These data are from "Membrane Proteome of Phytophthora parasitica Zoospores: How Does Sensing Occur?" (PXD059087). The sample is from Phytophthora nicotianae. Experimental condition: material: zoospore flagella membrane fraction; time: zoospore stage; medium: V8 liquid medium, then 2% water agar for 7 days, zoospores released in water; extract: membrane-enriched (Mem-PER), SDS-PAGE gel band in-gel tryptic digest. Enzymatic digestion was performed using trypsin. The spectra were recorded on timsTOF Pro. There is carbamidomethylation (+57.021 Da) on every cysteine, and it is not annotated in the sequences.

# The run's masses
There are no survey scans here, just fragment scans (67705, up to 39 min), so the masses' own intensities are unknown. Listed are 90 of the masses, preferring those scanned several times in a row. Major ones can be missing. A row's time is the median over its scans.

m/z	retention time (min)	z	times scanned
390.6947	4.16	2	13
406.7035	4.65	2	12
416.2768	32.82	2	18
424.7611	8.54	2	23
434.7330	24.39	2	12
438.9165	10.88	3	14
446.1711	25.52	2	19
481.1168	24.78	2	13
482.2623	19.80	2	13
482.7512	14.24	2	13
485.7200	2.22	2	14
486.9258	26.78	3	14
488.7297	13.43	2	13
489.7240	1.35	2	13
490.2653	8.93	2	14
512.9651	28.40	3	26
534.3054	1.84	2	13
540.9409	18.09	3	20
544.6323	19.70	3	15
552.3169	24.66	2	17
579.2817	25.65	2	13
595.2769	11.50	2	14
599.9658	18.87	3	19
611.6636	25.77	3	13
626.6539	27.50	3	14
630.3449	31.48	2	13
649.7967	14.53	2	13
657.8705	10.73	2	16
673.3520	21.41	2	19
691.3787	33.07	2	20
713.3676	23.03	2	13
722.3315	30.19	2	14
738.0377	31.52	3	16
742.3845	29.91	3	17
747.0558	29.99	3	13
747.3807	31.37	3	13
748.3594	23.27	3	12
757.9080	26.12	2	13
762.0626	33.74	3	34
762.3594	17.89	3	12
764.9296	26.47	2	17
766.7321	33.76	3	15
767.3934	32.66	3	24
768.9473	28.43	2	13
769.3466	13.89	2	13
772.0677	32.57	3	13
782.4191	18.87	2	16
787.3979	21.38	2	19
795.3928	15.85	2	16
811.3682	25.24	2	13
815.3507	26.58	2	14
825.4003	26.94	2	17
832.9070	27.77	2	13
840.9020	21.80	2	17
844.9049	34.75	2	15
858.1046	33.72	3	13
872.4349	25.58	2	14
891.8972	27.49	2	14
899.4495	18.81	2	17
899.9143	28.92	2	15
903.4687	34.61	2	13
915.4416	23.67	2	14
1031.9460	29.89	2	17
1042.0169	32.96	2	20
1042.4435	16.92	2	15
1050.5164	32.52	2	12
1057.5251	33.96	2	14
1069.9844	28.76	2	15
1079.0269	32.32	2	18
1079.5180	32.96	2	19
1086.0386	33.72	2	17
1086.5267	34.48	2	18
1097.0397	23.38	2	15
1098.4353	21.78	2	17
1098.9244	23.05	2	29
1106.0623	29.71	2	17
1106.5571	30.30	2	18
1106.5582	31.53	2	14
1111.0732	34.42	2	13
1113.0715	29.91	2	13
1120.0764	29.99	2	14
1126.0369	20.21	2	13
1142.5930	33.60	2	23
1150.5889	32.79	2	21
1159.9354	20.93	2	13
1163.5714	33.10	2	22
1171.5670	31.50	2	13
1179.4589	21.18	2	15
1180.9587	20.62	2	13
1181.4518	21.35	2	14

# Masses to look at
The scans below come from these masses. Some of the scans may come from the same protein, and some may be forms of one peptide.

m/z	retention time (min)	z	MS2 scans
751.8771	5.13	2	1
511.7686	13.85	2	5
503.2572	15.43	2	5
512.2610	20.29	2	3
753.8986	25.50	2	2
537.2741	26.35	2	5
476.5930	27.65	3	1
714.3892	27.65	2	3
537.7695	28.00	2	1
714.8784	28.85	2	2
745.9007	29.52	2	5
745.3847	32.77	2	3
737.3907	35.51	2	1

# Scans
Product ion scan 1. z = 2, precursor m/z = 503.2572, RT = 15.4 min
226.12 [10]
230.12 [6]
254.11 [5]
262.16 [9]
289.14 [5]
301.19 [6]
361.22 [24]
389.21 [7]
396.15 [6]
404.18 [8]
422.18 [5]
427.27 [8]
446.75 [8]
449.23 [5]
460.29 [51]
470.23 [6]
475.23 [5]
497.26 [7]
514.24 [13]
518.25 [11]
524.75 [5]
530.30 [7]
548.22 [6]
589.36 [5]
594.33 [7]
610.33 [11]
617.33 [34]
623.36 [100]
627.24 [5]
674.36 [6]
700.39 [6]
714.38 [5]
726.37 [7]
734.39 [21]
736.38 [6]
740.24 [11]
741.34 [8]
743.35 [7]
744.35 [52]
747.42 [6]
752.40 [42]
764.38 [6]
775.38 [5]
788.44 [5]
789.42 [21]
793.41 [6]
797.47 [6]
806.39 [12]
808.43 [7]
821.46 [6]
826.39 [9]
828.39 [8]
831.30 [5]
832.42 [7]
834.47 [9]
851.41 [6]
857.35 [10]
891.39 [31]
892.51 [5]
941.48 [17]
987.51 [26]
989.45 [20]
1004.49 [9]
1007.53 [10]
Assigned peaks: 226.12 = a3 | 254.11 = b3 | 361.22 = y3 | 460.29 = y4 | 623.36 = y5 | 734.39 = y6-H2O | 744.35 = b7 | 752.40 = y6
Proposed peptide: N[-17.0265]GVEYVVSR
Probability: 70%

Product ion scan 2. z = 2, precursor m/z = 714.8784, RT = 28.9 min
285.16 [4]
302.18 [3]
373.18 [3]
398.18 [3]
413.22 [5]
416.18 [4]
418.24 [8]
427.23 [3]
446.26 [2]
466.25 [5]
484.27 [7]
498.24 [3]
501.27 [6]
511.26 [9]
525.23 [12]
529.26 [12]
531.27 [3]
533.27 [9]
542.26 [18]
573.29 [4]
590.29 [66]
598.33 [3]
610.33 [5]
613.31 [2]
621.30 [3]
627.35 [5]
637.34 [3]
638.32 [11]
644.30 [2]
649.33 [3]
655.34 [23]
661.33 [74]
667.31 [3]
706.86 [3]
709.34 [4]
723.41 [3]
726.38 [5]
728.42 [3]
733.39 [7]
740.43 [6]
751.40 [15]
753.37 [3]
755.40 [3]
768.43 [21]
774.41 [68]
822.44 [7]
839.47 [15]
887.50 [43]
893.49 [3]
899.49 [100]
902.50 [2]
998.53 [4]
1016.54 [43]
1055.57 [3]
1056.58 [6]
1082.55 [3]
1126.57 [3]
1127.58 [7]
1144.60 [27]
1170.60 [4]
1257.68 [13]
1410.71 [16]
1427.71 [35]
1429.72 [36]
Assigned peaks: 285.16 = b3 | 413.22 = b4 | 418.24 = y4 | 525.23 = b5-NH3 | 533.27 = y5 | 542.26 = b5 | 590.29 = y6 | 627.35 = a6 | 637.34 = b6-H2O | 638.32 = b6-NH3 | 644.30 = y7-NH3 | 655.34 = b6 | 661.33 = y7 | 740.43 = a7 | 751.40 = b7-NH3 | 768.43 = b7 | 774.41 = y8 | 822.44 = b8-NH3 | 839.47 = b8 | 887.50 = y9 | 998.53 = y10-H2O | 1016.54 = y10 | 1082.55 = b11 | 1126.57 = y11-H2O | 1127.58 = y11-NH3 | 1144.60 = y11 | 1257.68 = y12
Proposed peptide: GNIQELLAGN[+0.9840]ATAR
Probability: 99%

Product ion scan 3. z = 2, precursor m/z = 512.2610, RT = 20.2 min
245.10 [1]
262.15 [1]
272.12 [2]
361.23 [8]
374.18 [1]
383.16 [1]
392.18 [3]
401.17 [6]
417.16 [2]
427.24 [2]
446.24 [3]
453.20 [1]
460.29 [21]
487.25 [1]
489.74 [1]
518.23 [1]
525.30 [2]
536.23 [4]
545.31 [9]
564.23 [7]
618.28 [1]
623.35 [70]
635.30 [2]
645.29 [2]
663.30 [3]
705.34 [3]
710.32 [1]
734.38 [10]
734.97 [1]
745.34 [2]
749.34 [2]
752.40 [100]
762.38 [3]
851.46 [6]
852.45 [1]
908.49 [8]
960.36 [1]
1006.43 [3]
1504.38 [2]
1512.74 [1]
Assigned peaks: 262.15 = y2 | 272.12 = b3 | 383.16 = b4-H2O | 392.18 = int VEY | 401.17 = b4 | 446.24 = y8-NH3^2 | 460.29 = y4 | 564.23 = b5 | 623.35 = y5 | 635.30 = a6 | 645.29 = b6-H2O | 663.30 = b6 | 734.38 = y6-H2O | 745.34 = b7-NH3 | 752.40 = y6 | 762.38 = b7 | 851.46 = y7 | 908.49 = y8
Proposed peptide: N[+0.9840]GVEYVVSR
Probability: 99%

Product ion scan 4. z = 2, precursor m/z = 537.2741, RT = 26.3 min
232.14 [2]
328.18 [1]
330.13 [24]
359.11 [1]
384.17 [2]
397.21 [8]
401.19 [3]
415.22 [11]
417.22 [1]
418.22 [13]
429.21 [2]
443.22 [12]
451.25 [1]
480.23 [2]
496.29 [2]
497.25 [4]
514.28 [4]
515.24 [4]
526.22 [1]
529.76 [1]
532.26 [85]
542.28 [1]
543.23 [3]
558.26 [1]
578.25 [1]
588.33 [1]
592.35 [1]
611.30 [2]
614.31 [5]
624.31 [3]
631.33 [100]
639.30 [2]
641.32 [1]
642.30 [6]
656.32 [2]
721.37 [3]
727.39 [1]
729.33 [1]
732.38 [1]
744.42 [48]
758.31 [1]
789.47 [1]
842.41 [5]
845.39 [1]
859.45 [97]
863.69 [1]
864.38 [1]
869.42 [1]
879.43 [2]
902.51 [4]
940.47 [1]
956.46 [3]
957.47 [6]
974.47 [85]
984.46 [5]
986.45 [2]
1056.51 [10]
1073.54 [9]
Assigned peaks: 232.14 = y2 | 330.13 = b3 | 401.19 = y3-NH3 | 415.22 = a4 | 418.22 = y3 | 443.22 = b4 | 514.28 = a5 | 515.24 = y4-NH3 | 532.26 = y4 | 542.28 = b5 | 614.31 = y5-NH3 | 631.33 = y5 | 639.30 = b6-NH3 | 656.32 = b6 | 727.39 = y6-NH3 | 744.42 = y6 | 842.41 = b7 | 859.45 = y7 | 956.46 = y8-H2O | 974.47 = y8 | 1073.54 = precursor
Proposed peptide: VDDLVNWGR
Probability: 99%

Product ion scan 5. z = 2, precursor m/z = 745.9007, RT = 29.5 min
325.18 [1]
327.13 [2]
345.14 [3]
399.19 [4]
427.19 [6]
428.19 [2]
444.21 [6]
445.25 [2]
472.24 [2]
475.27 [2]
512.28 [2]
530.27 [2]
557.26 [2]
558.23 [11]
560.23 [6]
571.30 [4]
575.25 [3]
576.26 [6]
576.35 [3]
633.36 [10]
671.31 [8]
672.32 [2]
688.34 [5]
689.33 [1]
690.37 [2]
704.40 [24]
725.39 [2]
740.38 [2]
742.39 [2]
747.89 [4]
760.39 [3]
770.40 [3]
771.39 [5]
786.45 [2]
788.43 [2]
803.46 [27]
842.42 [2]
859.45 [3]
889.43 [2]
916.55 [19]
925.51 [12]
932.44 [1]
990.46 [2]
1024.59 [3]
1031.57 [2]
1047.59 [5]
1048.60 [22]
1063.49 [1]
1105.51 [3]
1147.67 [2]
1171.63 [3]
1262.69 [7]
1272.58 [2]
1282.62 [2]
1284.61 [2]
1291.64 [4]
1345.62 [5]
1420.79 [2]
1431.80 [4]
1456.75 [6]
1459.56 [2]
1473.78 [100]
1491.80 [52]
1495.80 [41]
Assigned peaks: 327.13 = b3-H2O | 345.14 = b3 | 427.19 = b4-NH3 | 444.21 = b4 | 558.23 = b5-NH3 | 575.25 = b5 | 633.36 = y6 | 671.31 = b6-NH3 | 688.34 = b6 | 704.40 = y7 | 786.45 = y8-NH3 | 803.46 = y8 | 916.55 = y9 | 1047.59 = y10
Proposed peptide: QTDVMIVAGTLTNK
Probability: 90%

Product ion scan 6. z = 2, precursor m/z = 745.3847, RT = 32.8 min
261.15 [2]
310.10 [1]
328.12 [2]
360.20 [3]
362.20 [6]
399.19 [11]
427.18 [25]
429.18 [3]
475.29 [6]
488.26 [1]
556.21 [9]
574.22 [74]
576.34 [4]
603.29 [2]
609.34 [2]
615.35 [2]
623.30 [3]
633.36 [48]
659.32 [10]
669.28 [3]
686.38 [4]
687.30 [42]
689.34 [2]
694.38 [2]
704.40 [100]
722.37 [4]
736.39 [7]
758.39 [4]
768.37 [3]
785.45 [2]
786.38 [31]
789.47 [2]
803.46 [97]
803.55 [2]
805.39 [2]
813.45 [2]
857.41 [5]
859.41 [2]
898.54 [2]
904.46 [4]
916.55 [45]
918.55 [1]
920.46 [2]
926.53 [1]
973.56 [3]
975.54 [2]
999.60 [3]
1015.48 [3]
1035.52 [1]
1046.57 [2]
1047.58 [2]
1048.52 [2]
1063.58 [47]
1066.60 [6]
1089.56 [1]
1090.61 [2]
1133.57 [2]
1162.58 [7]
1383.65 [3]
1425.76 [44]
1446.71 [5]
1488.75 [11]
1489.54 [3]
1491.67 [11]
Relative to scan 5, the neutral mass is about 1.03 Da lighter. The peaks in common include that scan's y6, y7, y8 and y9. Moved by the same mass: scan 5's b5 to 574.22, b6 to 687.30.
Assigned peaks: 328.12 = b3 | 360.20 = int VM[+15.9949]I | 362.20 = y3 | 399.19 = a4 | 427.18 = b4 | 475.29 = y4 | 556.21 = b5-H2O | 574.22 = b5 | 576.34 = y5 | 615.35 = y6-H2O | 623.30 = b6-CH4SO | 633.36 = y6 | 686.38 = y7-H2O | 687.30 = b6 | 704.40 = y7 | 722.37 = b7-CH4SO | 736.39 = precursor-H2O^2 | 768.37 = b7-H2O | 785.45 = y8-H2O | 786.38 = b7 | 803.46 = y8 | 857.41 = b8 | 898.54 = y9-H2O | 916.55 = y9 | 1015.48 = b10 | 1063.58 = y10
Proposed peptide: [-17.0265]-QTDVM[+15.9949]IVAGTLTNK
Probability: 99%

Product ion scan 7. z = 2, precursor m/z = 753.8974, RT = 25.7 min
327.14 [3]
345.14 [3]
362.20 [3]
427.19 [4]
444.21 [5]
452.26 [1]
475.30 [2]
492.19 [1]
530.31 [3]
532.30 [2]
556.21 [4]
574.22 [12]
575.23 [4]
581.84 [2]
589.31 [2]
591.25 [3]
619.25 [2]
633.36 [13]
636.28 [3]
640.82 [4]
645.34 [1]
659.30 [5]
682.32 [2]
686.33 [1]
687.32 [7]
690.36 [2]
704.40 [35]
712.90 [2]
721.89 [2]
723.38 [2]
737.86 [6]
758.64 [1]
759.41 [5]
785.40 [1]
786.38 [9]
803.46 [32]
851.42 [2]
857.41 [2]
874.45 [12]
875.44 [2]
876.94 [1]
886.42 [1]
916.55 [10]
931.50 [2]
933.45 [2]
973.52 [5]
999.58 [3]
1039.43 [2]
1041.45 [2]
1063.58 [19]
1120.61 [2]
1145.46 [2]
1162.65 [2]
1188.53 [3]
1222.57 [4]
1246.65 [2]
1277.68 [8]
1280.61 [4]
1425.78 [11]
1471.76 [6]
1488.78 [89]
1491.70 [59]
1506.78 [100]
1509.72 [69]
Against scan 5, the neutral mass is about 15.99 Da heavier. Recurring here: that scan's b3, b4, y6, y7, y8 and y9. Moved by the same mass: that scan's b5 to 591.25, y10 to 1063.58.
Assigned peaks: 345.14 = b3 | 362.20 = y3 | 427.19 = b4-NH3 | 444.21 = b4 | 475.30 = y4 | 532.30 = y10^2 | 574.22 = b5-NH3 | 591.25 = b5 | 633.36 = y6 | 686.33 = b6-H2O | 687.32 = b6-NH3 | 704.40 = y7 | 785.40 = b7-H2O | 786.38 = b7-NH3 | 803.46 = y8 | 857.41 = b8-NH3 | 874.45 = b8 | 916.55 = y9 | 1063.58 = y10 | 1162.65 = y11 | 1246.65 = b12 | 1277.68 = y12 | 1506.78 = precursor
Proposed peptide: QTDVM[+15.9949]IVAGTLTNK
Probability: 99%

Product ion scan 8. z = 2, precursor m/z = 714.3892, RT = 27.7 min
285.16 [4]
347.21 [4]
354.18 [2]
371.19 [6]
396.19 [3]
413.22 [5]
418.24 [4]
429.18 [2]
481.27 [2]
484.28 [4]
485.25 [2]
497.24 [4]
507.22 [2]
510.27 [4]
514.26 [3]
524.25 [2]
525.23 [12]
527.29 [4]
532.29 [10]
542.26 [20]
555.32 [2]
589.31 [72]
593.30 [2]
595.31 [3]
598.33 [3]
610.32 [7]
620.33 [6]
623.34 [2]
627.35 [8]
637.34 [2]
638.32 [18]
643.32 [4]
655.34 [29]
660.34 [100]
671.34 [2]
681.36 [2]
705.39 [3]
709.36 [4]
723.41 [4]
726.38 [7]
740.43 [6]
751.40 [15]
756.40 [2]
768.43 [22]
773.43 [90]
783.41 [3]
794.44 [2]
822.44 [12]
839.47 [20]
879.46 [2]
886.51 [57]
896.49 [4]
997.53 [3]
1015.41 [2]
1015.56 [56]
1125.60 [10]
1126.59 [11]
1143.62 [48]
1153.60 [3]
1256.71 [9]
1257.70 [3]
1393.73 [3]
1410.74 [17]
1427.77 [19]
Relative to scan 2, this peptide measures about 0.98 Da lighter. Shared peaks include that scan's b3, b4, b5, b6, b7, b8 and y4. Shifted by that mass: scan 2's y5 to 532.29, y6 to 589.31, y7 to 660.34, y8 to 773.43, y9 to 886.51.
Assigned peaks: 285.16 = b3 | 347.21 = y3 | 371.19 = int IQE | 396.19 = b4-NH3 | 413.22 = b4 | 418.24 = y4 | 484.28 = int IQEL | 514.26 = a5 | 524.25 = b5-H2O | 525.23 = b5-NH3 | 532.29 = y5 | 542.26 = b5 | 589.31 = y6 | 627.35 = a6 | 637.34 = b6-H2O | 638.32 = b6-NH3 | 643.32 = y7-NH3 | 655.34 = b6 | 660.34 = y7 | 705.39 = precursor-H2O^2 | 740.43 = a7 | 751.40 = b7-NH3 | 756.40 = y8-NH3 | 768.43 = b7 | 773.43 = y8 | 822.44 = b8-NH3 | 839.47 = b8 | 879.46 = b9-NH3 | 886.51 = y9 | 896.49 = b9 | 1015.56 = y10 | 1126.59 = y11-NH3 | 1143.62 = y11 | 1256.71 = y12 | 1427.77 = precursor
Proposed peptide: GNIQELLAGNATAR
Probability: 99%

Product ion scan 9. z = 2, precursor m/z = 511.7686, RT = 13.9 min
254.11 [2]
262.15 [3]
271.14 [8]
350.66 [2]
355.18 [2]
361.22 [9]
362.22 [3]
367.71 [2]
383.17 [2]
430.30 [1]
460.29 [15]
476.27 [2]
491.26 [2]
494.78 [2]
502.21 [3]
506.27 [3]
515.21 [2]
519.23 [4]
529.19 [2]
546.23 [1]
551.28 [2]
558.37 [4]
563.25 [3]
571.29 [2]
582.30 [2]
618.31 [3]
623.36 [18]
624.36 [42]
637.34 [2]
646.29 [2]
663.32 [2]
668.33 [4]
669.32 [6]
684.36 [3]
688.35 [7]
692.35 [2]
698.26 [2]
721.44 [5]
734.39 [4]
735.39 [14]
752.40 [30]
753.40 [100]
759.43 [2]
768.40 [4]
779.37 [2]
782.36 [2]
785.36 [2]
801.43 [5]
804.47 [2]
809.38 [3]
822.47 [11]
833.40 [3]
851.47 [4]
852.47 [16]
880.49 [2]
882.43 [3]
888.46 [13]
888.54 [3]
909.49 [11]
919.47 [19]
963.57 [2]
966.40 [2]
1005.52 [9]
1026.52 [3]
Compared with scan 3, this peptide measures about 0.98 Da lighter. Shared peaks include scan 3's y2, y4, y5, y6 and y7. Moved by the same mass: scan 3's b3 to 271.14, b5 to 563.25.
Assigned peaks: 254.11 = b3-NH3 | 262.15 = y2 | 271.14 = b3 | 361.22 = y3 | 460.29 = y4 | 491.26 = int VEYV | 546.23 = b5-NH3 | 563.25 = b5 | 623.36 = y5 | 734.39 = y6-H2O | 752.40 = y6 | 851.47 = y7
Proposed peptide: NGVEYVVSR
Probability: 99%

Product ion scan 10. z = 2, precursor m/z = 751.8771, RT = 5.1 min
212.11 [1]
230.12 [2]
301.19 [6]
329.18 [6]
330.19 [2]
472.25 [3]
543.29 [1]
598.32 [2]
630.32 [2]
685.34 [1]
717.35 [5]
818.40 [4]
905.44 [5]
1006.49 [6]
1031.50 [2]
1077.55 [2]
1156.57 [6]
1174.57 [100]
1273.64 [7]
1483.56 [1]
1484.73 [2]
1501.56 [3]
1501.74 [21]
Assigned peaks: 230.12 = b3 | 301.19 = a4 | 329.18 = b4 | 472.25 = y4 | 543.29 = y5 | 598.32 = b7 | 630.32 = y6 | 717.35 = y7 | 818.40 = y8 | 905.44 = y9 | 1006.49 = y10 | 1031.50 = b12 | 1156.57 = y12-H2O | 1174.57 = y12 | 1273.64 = y13
Proposed peptide: ASAVPATSTSSAPAER
Probability: 99%

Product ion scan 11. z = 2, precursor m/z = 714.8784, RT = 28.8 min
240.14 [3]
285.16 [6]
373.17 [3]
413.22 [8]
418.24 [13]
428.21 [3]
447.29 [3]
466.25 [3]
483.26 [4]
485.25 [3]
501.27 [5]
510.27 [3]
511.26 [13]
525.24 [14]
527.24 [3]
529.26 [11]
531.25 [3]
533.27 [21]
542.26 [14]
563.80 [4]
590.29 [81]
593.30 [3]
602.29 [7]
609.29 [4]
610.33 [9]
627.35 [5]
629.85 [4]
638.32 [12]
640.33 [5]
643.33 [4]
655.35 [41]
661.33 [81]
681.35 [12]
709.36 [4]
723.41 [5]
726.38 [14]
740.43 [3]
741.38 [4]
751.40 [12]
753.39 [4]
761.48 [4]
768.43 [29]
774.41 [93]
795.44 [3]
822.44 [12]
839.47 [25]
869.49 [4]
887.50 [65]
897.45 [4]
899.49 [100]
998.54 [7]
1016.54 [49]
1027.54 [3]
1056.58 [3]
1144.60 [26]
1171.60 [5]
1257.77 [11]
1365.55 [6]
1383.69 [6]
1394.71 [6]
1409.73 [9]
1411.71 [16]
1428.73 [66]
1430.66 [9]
The same precursor as scan 2 and at about the same time. Shared peaks include that scan's y4, y5, y6, y7, y8, y9, y10 and y11.
Assigned peaks: 413.22 = b4 | 418.24 = y4 | 525.24 = b5-NH3 | 533.27 = y5 | 542.26 = b5 | 563.80 = y11-H2O^2 | 590.29 = y6 | 627.35 = a6 | 638.32 = b6-NH3 | 655.35 = b6 | 661.33 = y7 | 740.43 = a7 | 751.40 = b7-NH3 | 768.43 = b7 | 774.41 = y8 | 822.44 = b8-NH3 | 839.47 = b8 | 869.49 = y9-H2O | 887.50 = y9 | 1016.54 = y10 | 1144.60 = y11
Proposed peptide: GNIQELLAGN[+0.9840]ATAR
Probability: 99%

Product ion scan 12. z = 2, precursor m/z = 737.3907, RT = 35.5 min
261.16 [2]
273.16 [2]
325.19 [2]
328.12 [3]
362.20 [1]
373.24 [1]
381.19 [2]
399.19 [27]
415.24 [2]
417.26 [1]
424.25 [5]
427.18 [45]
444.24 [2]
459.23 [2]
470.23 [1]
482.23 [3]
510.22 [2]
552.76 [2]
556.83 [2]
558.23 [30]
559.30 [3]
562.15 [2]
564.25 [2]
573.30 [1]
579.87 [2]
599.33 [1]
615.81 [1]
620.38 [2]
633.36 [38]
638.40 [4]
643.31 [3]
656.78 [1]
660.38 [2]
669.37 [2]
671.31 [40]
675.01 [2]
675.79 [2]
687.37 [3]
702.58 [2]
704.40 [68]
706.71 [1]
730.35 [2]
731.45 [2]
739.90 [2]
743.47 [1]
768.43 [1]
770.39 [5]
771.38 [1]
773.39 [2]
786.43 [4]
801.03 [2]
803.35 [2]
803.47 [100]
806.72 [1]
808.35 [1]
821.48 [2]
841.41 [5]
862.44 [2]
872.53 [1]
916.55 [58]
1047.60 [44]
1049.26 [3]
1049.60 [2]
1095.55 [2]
Against scan 6, the neutral mass is about 15.99 Da lighter. Recurring here: that scan's b3, b4, y3, y6, y7, y8 and y9. Moved by the same mass: scan 6's b5 to 558.23, b6 to 671.31, b8 to 841.41, y10 to 1047.60.
Assigned peaks: 328.12 = b3 | 362.20 = y3 | 399.19 = a4 | 415.24 = int MIVA | 427.18 = b4 | 459.23 = int DVMI | 558.23 = b5 | 633.36 = y6 | 643.31 = a6 | 671.31 = b6 | 687.37 = y7-NH3 | 704.40 = y7 | 786.43 = y8-NH3 | 803.47 = y8 | 841.41 = b8 | 916.55 = y9 | 1047.60 = y10 | 1095.55 = b11-NH3
Proposed peptide: [-17.0265]-QTDVMIVAGTLTNK
Probability: 99%

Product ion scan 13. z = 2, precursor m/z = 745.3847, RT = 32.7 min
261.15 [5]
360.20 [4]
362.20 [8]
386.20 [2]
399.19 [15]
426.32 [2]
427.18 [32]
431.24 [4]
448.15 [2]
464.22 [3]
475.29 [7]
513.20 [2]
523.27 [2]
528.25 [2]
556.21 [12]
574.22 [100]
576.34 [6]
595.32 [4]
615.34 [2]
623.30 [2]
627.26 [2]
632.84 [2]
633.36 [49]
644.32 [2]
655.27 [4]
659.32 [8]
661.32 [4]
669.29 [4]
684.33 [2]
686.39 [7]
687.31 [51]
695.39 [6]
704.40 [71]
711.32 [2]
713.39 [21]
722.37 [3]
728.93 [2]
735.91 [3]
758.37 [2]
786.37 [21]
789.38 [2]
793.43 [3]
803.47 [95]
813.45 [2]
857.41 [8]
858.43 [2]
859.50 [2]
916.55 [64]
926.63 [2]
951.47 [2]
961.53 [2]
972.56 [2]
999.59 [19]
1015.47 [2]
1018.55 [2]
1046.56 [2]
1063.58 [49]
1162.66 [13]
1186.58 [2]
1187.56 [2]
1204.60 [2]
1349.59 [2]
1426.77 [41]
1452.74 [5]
The same precursor as scan 6 and at about the same time. Shared peaks include that scan's y3, y4, y5, y6, y7, y8, y9 and y10.
Assigned peaks: 261.15 = y2 | 360.20 = int VM[+15.9949]I | 362.20 = y3 | 399.19 = a4 | 427.18 = b4 | 431.24 = int M[+15.9949]IVA | 475.29 = y4 | 556.21 = b5-H2O | 574.22 = b5 | 576.34 = y5 | 615.34 = y6-H2O | 633.36 = y6 | 669.29 = b6-H2O | 686.39 = y7-H2O | 687.31 = b6 | 704.40 = y7 | 713.39 = precursor-CH4SO^2 | 722.37 = b7-CH4SO | 786.37 = b7 | 803.47 = y8 | 857.41 = b8 | 916.55 = y9 | 951.47 = b10-CH4SO | 999.59 = y10-CH4SO | 1015.47 = b10 | 1046.56 = y10-NH3 | 1063.58 = y10 | 1162.66 = y11
Proposed peptide: [-17.0265]-QTDVM[+15.9949]IVAGTLTNK
Probability: 99%

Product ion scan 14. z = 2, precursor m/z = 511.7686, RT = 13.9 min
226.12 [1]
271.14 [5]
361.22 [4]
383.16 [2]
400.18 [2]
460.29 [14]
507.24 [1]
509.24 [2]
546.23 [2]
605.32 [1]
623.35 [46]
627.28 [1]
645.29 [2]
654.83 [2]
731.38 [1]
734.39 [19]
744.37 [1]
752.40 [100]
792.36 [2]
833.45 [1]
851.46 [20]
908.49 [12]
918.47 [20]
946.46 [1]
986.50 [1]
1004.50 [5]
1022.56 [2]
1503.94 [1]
Same precursor as scan 9 and at about the same time. Shared peaks include that scan's b3, y3, y4, y5, y6 and y7.
Assigned peaks: 271.14 = b3 | 361.22 = y3 | 383.16 = b4-NH3 | 400.18 = b4 | 460.29 = y4 | 623.35 = y5 | 645.29 = b6-NH3 | 734.39 = y6-H2O | 752.40 = y6 | 833.45 = y7-H2O | 851.46 = y7 | 908.49 = y8
Proposed peptide: NGVEYVVSR
Probability: 99%

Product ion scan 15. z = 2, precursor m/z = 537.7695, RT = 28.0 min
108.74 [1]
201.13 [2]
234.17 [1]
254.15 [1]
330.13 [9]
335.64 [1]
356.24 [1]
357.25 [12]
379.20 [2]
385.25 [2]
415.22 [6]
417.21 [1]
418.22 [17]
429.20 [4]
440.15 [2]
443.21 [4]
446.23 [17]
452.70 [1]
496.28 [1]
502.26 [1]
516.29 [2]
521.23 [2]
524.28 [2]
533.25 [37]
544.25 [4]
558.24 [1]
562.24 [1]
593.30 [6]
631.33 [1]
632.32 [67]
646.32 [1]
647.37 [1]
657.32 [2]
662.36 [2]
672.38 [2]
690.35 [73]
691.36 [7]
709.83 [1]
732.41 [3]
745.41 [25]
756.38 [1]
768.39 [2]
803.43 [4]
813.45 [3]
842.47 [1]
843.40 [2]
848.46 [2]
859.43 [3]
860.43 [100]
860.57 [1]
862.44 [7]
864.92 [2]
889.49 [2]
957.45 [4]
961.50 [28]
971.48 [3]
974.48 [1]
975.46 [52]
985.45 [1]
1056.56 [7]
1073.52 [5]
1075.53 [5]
Compared with scan 4, this peptide measures about 0.99 Da heavier. Recurring here: scan 4's b3, b4 and y3. Shifted by that mass: that scan's b6 to 657.32, b7 to 843.40, y4 to 533.25, y5 to 632.32, y6 to 745.41.
Assigned peaks: 330.13 = b3 | 415.22 = a4 | 418.22 = y3 | 443.21 = b4 | 524.28 = b5-H2O | 533.25 = y4 | 632.32 = y5 | 657.32 = b6 | 745.41 = y6 | 843.40 = b7 | 860.43 = y7 | 957.45 = y8-H2O | 975.46 = y8
Proposed peptide: VDDLVN[+0.9840]WGR
Probability: 99%

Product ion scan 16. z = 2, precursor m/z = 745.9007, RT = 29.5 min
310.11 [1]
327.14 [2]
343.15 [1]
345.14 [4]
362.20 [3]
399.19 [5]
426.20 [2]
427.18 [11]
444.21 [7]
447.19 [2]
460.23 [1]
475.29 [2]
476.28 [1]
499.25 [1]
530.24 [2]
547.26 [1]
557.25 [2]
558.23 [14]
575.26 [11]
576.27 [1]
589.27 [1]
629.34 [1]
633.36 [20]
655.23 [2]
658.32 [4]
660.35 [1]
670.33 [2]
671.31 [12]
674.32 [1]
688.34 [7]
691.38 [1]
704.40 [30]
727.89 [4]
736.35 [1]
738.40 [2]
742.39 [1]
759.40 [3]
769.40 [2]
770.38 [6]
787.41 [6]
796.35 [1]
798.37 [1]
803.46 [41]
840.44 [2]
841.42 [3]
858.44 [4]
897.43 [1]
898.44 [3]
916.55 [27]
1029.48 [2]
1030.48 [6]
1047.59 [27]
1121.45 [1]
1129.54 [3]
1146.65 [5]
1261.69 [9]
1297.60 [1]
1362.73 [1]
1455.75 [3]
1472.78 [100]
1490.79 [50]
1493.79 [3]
The same precursor as scan 5 and at about the same time. Recurring here: scan 5's b4, b5, b6, y6, y7, y8, y9 and y10.
Assigned peaks: 345.14 = b3 | 426.20 = b4-H2O | 427.18 = b4-NH3 | 444.21 = b4 | 447.19 = int TDVM | 475.29 = y4 | 547.26 = a5 | 557.25 = b5-H2O | 558.23 = b5-NH3 | 575.26 = b5 | 633.36 = y6 | 670.33 = b6-H2O | 671.31 = b6-NH3 | 688.34 = b6 | 704.40 = y7 | 769.40 = b7-H2O | 770.38 = b7-NH3 | 787.41 = b7 | 803.46 = y8 | 841.42 = b8-NH3 | 858.44 = b8 | 898.44 = b9-NH3 | 916.55 = y9 | 1047.59 = y10 | 1146.65 = y11 | 1261.69 = y12 | 1362.73 = y13 | 1490.79 = precursor
Proposed peptide: QTDVMIVAGTLTNK
Probability: 99%

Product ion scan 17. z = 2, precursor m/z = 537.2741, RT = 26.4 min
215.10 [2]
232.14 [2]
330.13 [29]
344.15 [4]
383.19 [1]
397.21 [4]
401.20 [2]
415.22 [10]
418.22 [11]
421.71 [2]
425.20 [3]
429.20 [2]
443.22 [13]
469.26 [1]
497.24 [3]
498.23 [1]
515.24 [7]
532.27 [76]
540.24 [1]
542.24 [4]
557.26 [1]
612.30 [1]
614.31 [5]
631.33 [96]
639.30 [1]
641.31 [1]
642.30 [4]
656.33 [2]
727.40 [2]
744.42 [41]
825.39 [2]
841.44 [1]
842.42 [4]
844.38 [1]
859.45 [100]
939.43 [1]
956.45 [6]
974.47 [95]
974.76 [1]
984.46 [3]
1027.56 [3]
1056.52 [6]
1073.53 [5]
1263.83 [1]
Same precursor as scan 4 and at about the same time. Shared peaks include scan 4's b6, y2, y3, y4, y5, y6, y7 and y8.
Assigned peaks: 215.10 = b2 | 232.14 = y2 | 330.13 = b3 | 401.20 = y3-NH3 | 415.22 = a4 | 418.22 = y3 | 425.20 = b4-H2O | 443.22 = b4 | 515.24 = y4-NH3 | 532.27 = y4 | 614.31 = y5-NH3 | 631.33 = y5 | 639.30 = b6-NH3 | 656.33 = b6 | 727.40 = y6-NH3 | 744.42 = y6 | 825.39 = b7-NH3 | 841.44 = y7-H2O | 859.45 = y7 | 974.47 = y8
Proposed peptide: VDDLVNWGR
Probability: 99%

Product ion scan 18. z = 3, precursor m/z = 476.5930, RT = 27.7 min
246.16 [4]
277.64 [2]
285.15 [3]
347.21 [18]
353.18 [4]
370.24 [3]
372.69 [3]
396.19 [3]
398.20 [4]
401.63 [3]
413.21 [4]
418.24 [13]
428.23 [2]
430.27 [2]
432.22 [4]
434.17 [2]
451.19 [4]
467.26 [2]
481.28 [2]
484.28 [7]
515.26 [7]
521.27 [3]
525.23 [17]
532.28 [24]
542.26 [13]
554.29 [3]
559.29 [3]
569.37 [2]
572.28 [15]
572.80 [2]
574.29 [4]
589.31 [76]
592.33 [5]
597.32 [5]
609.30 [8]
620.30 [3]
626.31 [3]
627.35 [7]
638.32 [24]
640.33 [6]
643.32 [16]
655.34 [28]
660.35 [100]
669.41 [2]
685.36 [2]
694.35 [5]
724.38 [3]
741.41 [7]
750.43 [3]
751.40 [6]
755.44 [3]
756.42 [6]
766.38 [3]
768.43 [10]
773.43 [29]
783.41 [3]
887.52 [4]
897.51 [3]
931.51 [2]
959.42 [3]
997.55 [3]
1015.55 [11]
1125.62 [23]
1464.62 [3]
The same neutral mass as scan 8, in a different charge state and at about the same time. The peaks in common include scan 8's b7, y3, y4, y5, y6, y7, y8 and y10.
Assigned peaks: 246.16 = y2 | 285.15 = b3 | 347.21 = y3 | 396.19 = b4-NH3 | 413.21 = b4 | 418.24 = y4 | 484.28 = int IQEL | 515.26 = y5-NH3 | 525.23 = b5-NH3 | 532.28 = y5 | 542.26 = b5 | 572.28 = y6-NH3 | 589.31 = y6 | 627.35 = a6 | 638.32 = b6-NH3 | 643.32 = y7-NH3 | 655.34 = b6 | 660.35 = y7 | 751.40 = b7-NH3 | 768.43 = b7 | 773.43 = y8 | 997.55 = y10-H2O | 1015.55 = y10 | 1125.62 = y11-H2O
Proposed peptide: GNIQELLAGNATAR
Probability: 99%

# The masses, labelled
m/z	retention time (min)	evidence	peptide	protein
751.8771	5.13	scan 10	ASAVPATSTSSAPAER	NADH dehydrogenase iron-sulfur protein 7 (W2HUF9)
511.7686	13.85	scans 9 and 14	NGVEYVVSR	NADH dehydrogenase iron-sulfur protein 7 (W2HUF9)
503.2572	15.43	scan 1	N[-17.0265]GVEYVVSR (uncertain)	NADH dehydrogenase iron-sulfur protein 7 (W2HUF9), if the peptide is right
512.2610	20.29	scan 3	N[+0.9840]GVEYVVSR	NADH dehydrogenase iron-sulfur protein 7 (W2HUF9)
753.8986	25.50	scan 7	QTDVM[+15.9949]IVAGTLTNK	NADH dehydrogenase iron-sulfur protein 7 (W2HUF9)
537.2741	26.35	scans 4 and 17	VDDLVNWGR	NADH dehydrogenase iron-sulfur protein 7 (W2HUF9)
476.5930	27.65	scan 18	GNIQELLAGNATAR	NADH dehydrogenase iron-sulfur protein 7 (W2HUF9)
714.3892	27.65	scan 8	GNIQELLAGNATAR	NADH dehydrogenase iron-sulfur protein 7 (W2HUF9)
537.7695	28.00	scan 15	VDDLVN[+0.9840]WGR	NADH dehydrogenase iron-sulfur protein 7 (W2HUF9)
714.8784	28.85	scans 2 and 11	GNIQELLAGN[+0.9840]ATAR	NADH dehydrogenase iron-sulfur protein 7 (W2HUF9)
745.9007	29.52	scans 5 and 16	QTDVMIVAGTLTNK	NADH dehydrogenase iron-sulfur protein 7 (W2HUF9)
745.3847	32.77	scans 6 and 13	[-17.0265]-QTDVM[+15.9949]IVAGTLTNK	NADH dehydrogenase iron-sulfur protein 7 (W2HUF9)
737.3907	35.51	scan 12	[-17.0265]-QTDVMIVAGTLTNK	NADH dehydrogenase iron-sulfur protein 7 (W2HUF9)

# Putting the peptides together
- Scans 2, 3, 4, 5, 6, 7, 8, 9, 10, 11, 12, 13, 14, 15, 16, 17 and 18: 5 peptides of NADH dehydrogenase iron-sulfur protein 7 (AM587_10000696, W2HUF9). These scans cover residues 20-67 and 108-121 of its 205 residues. Scan 1 may belong here too.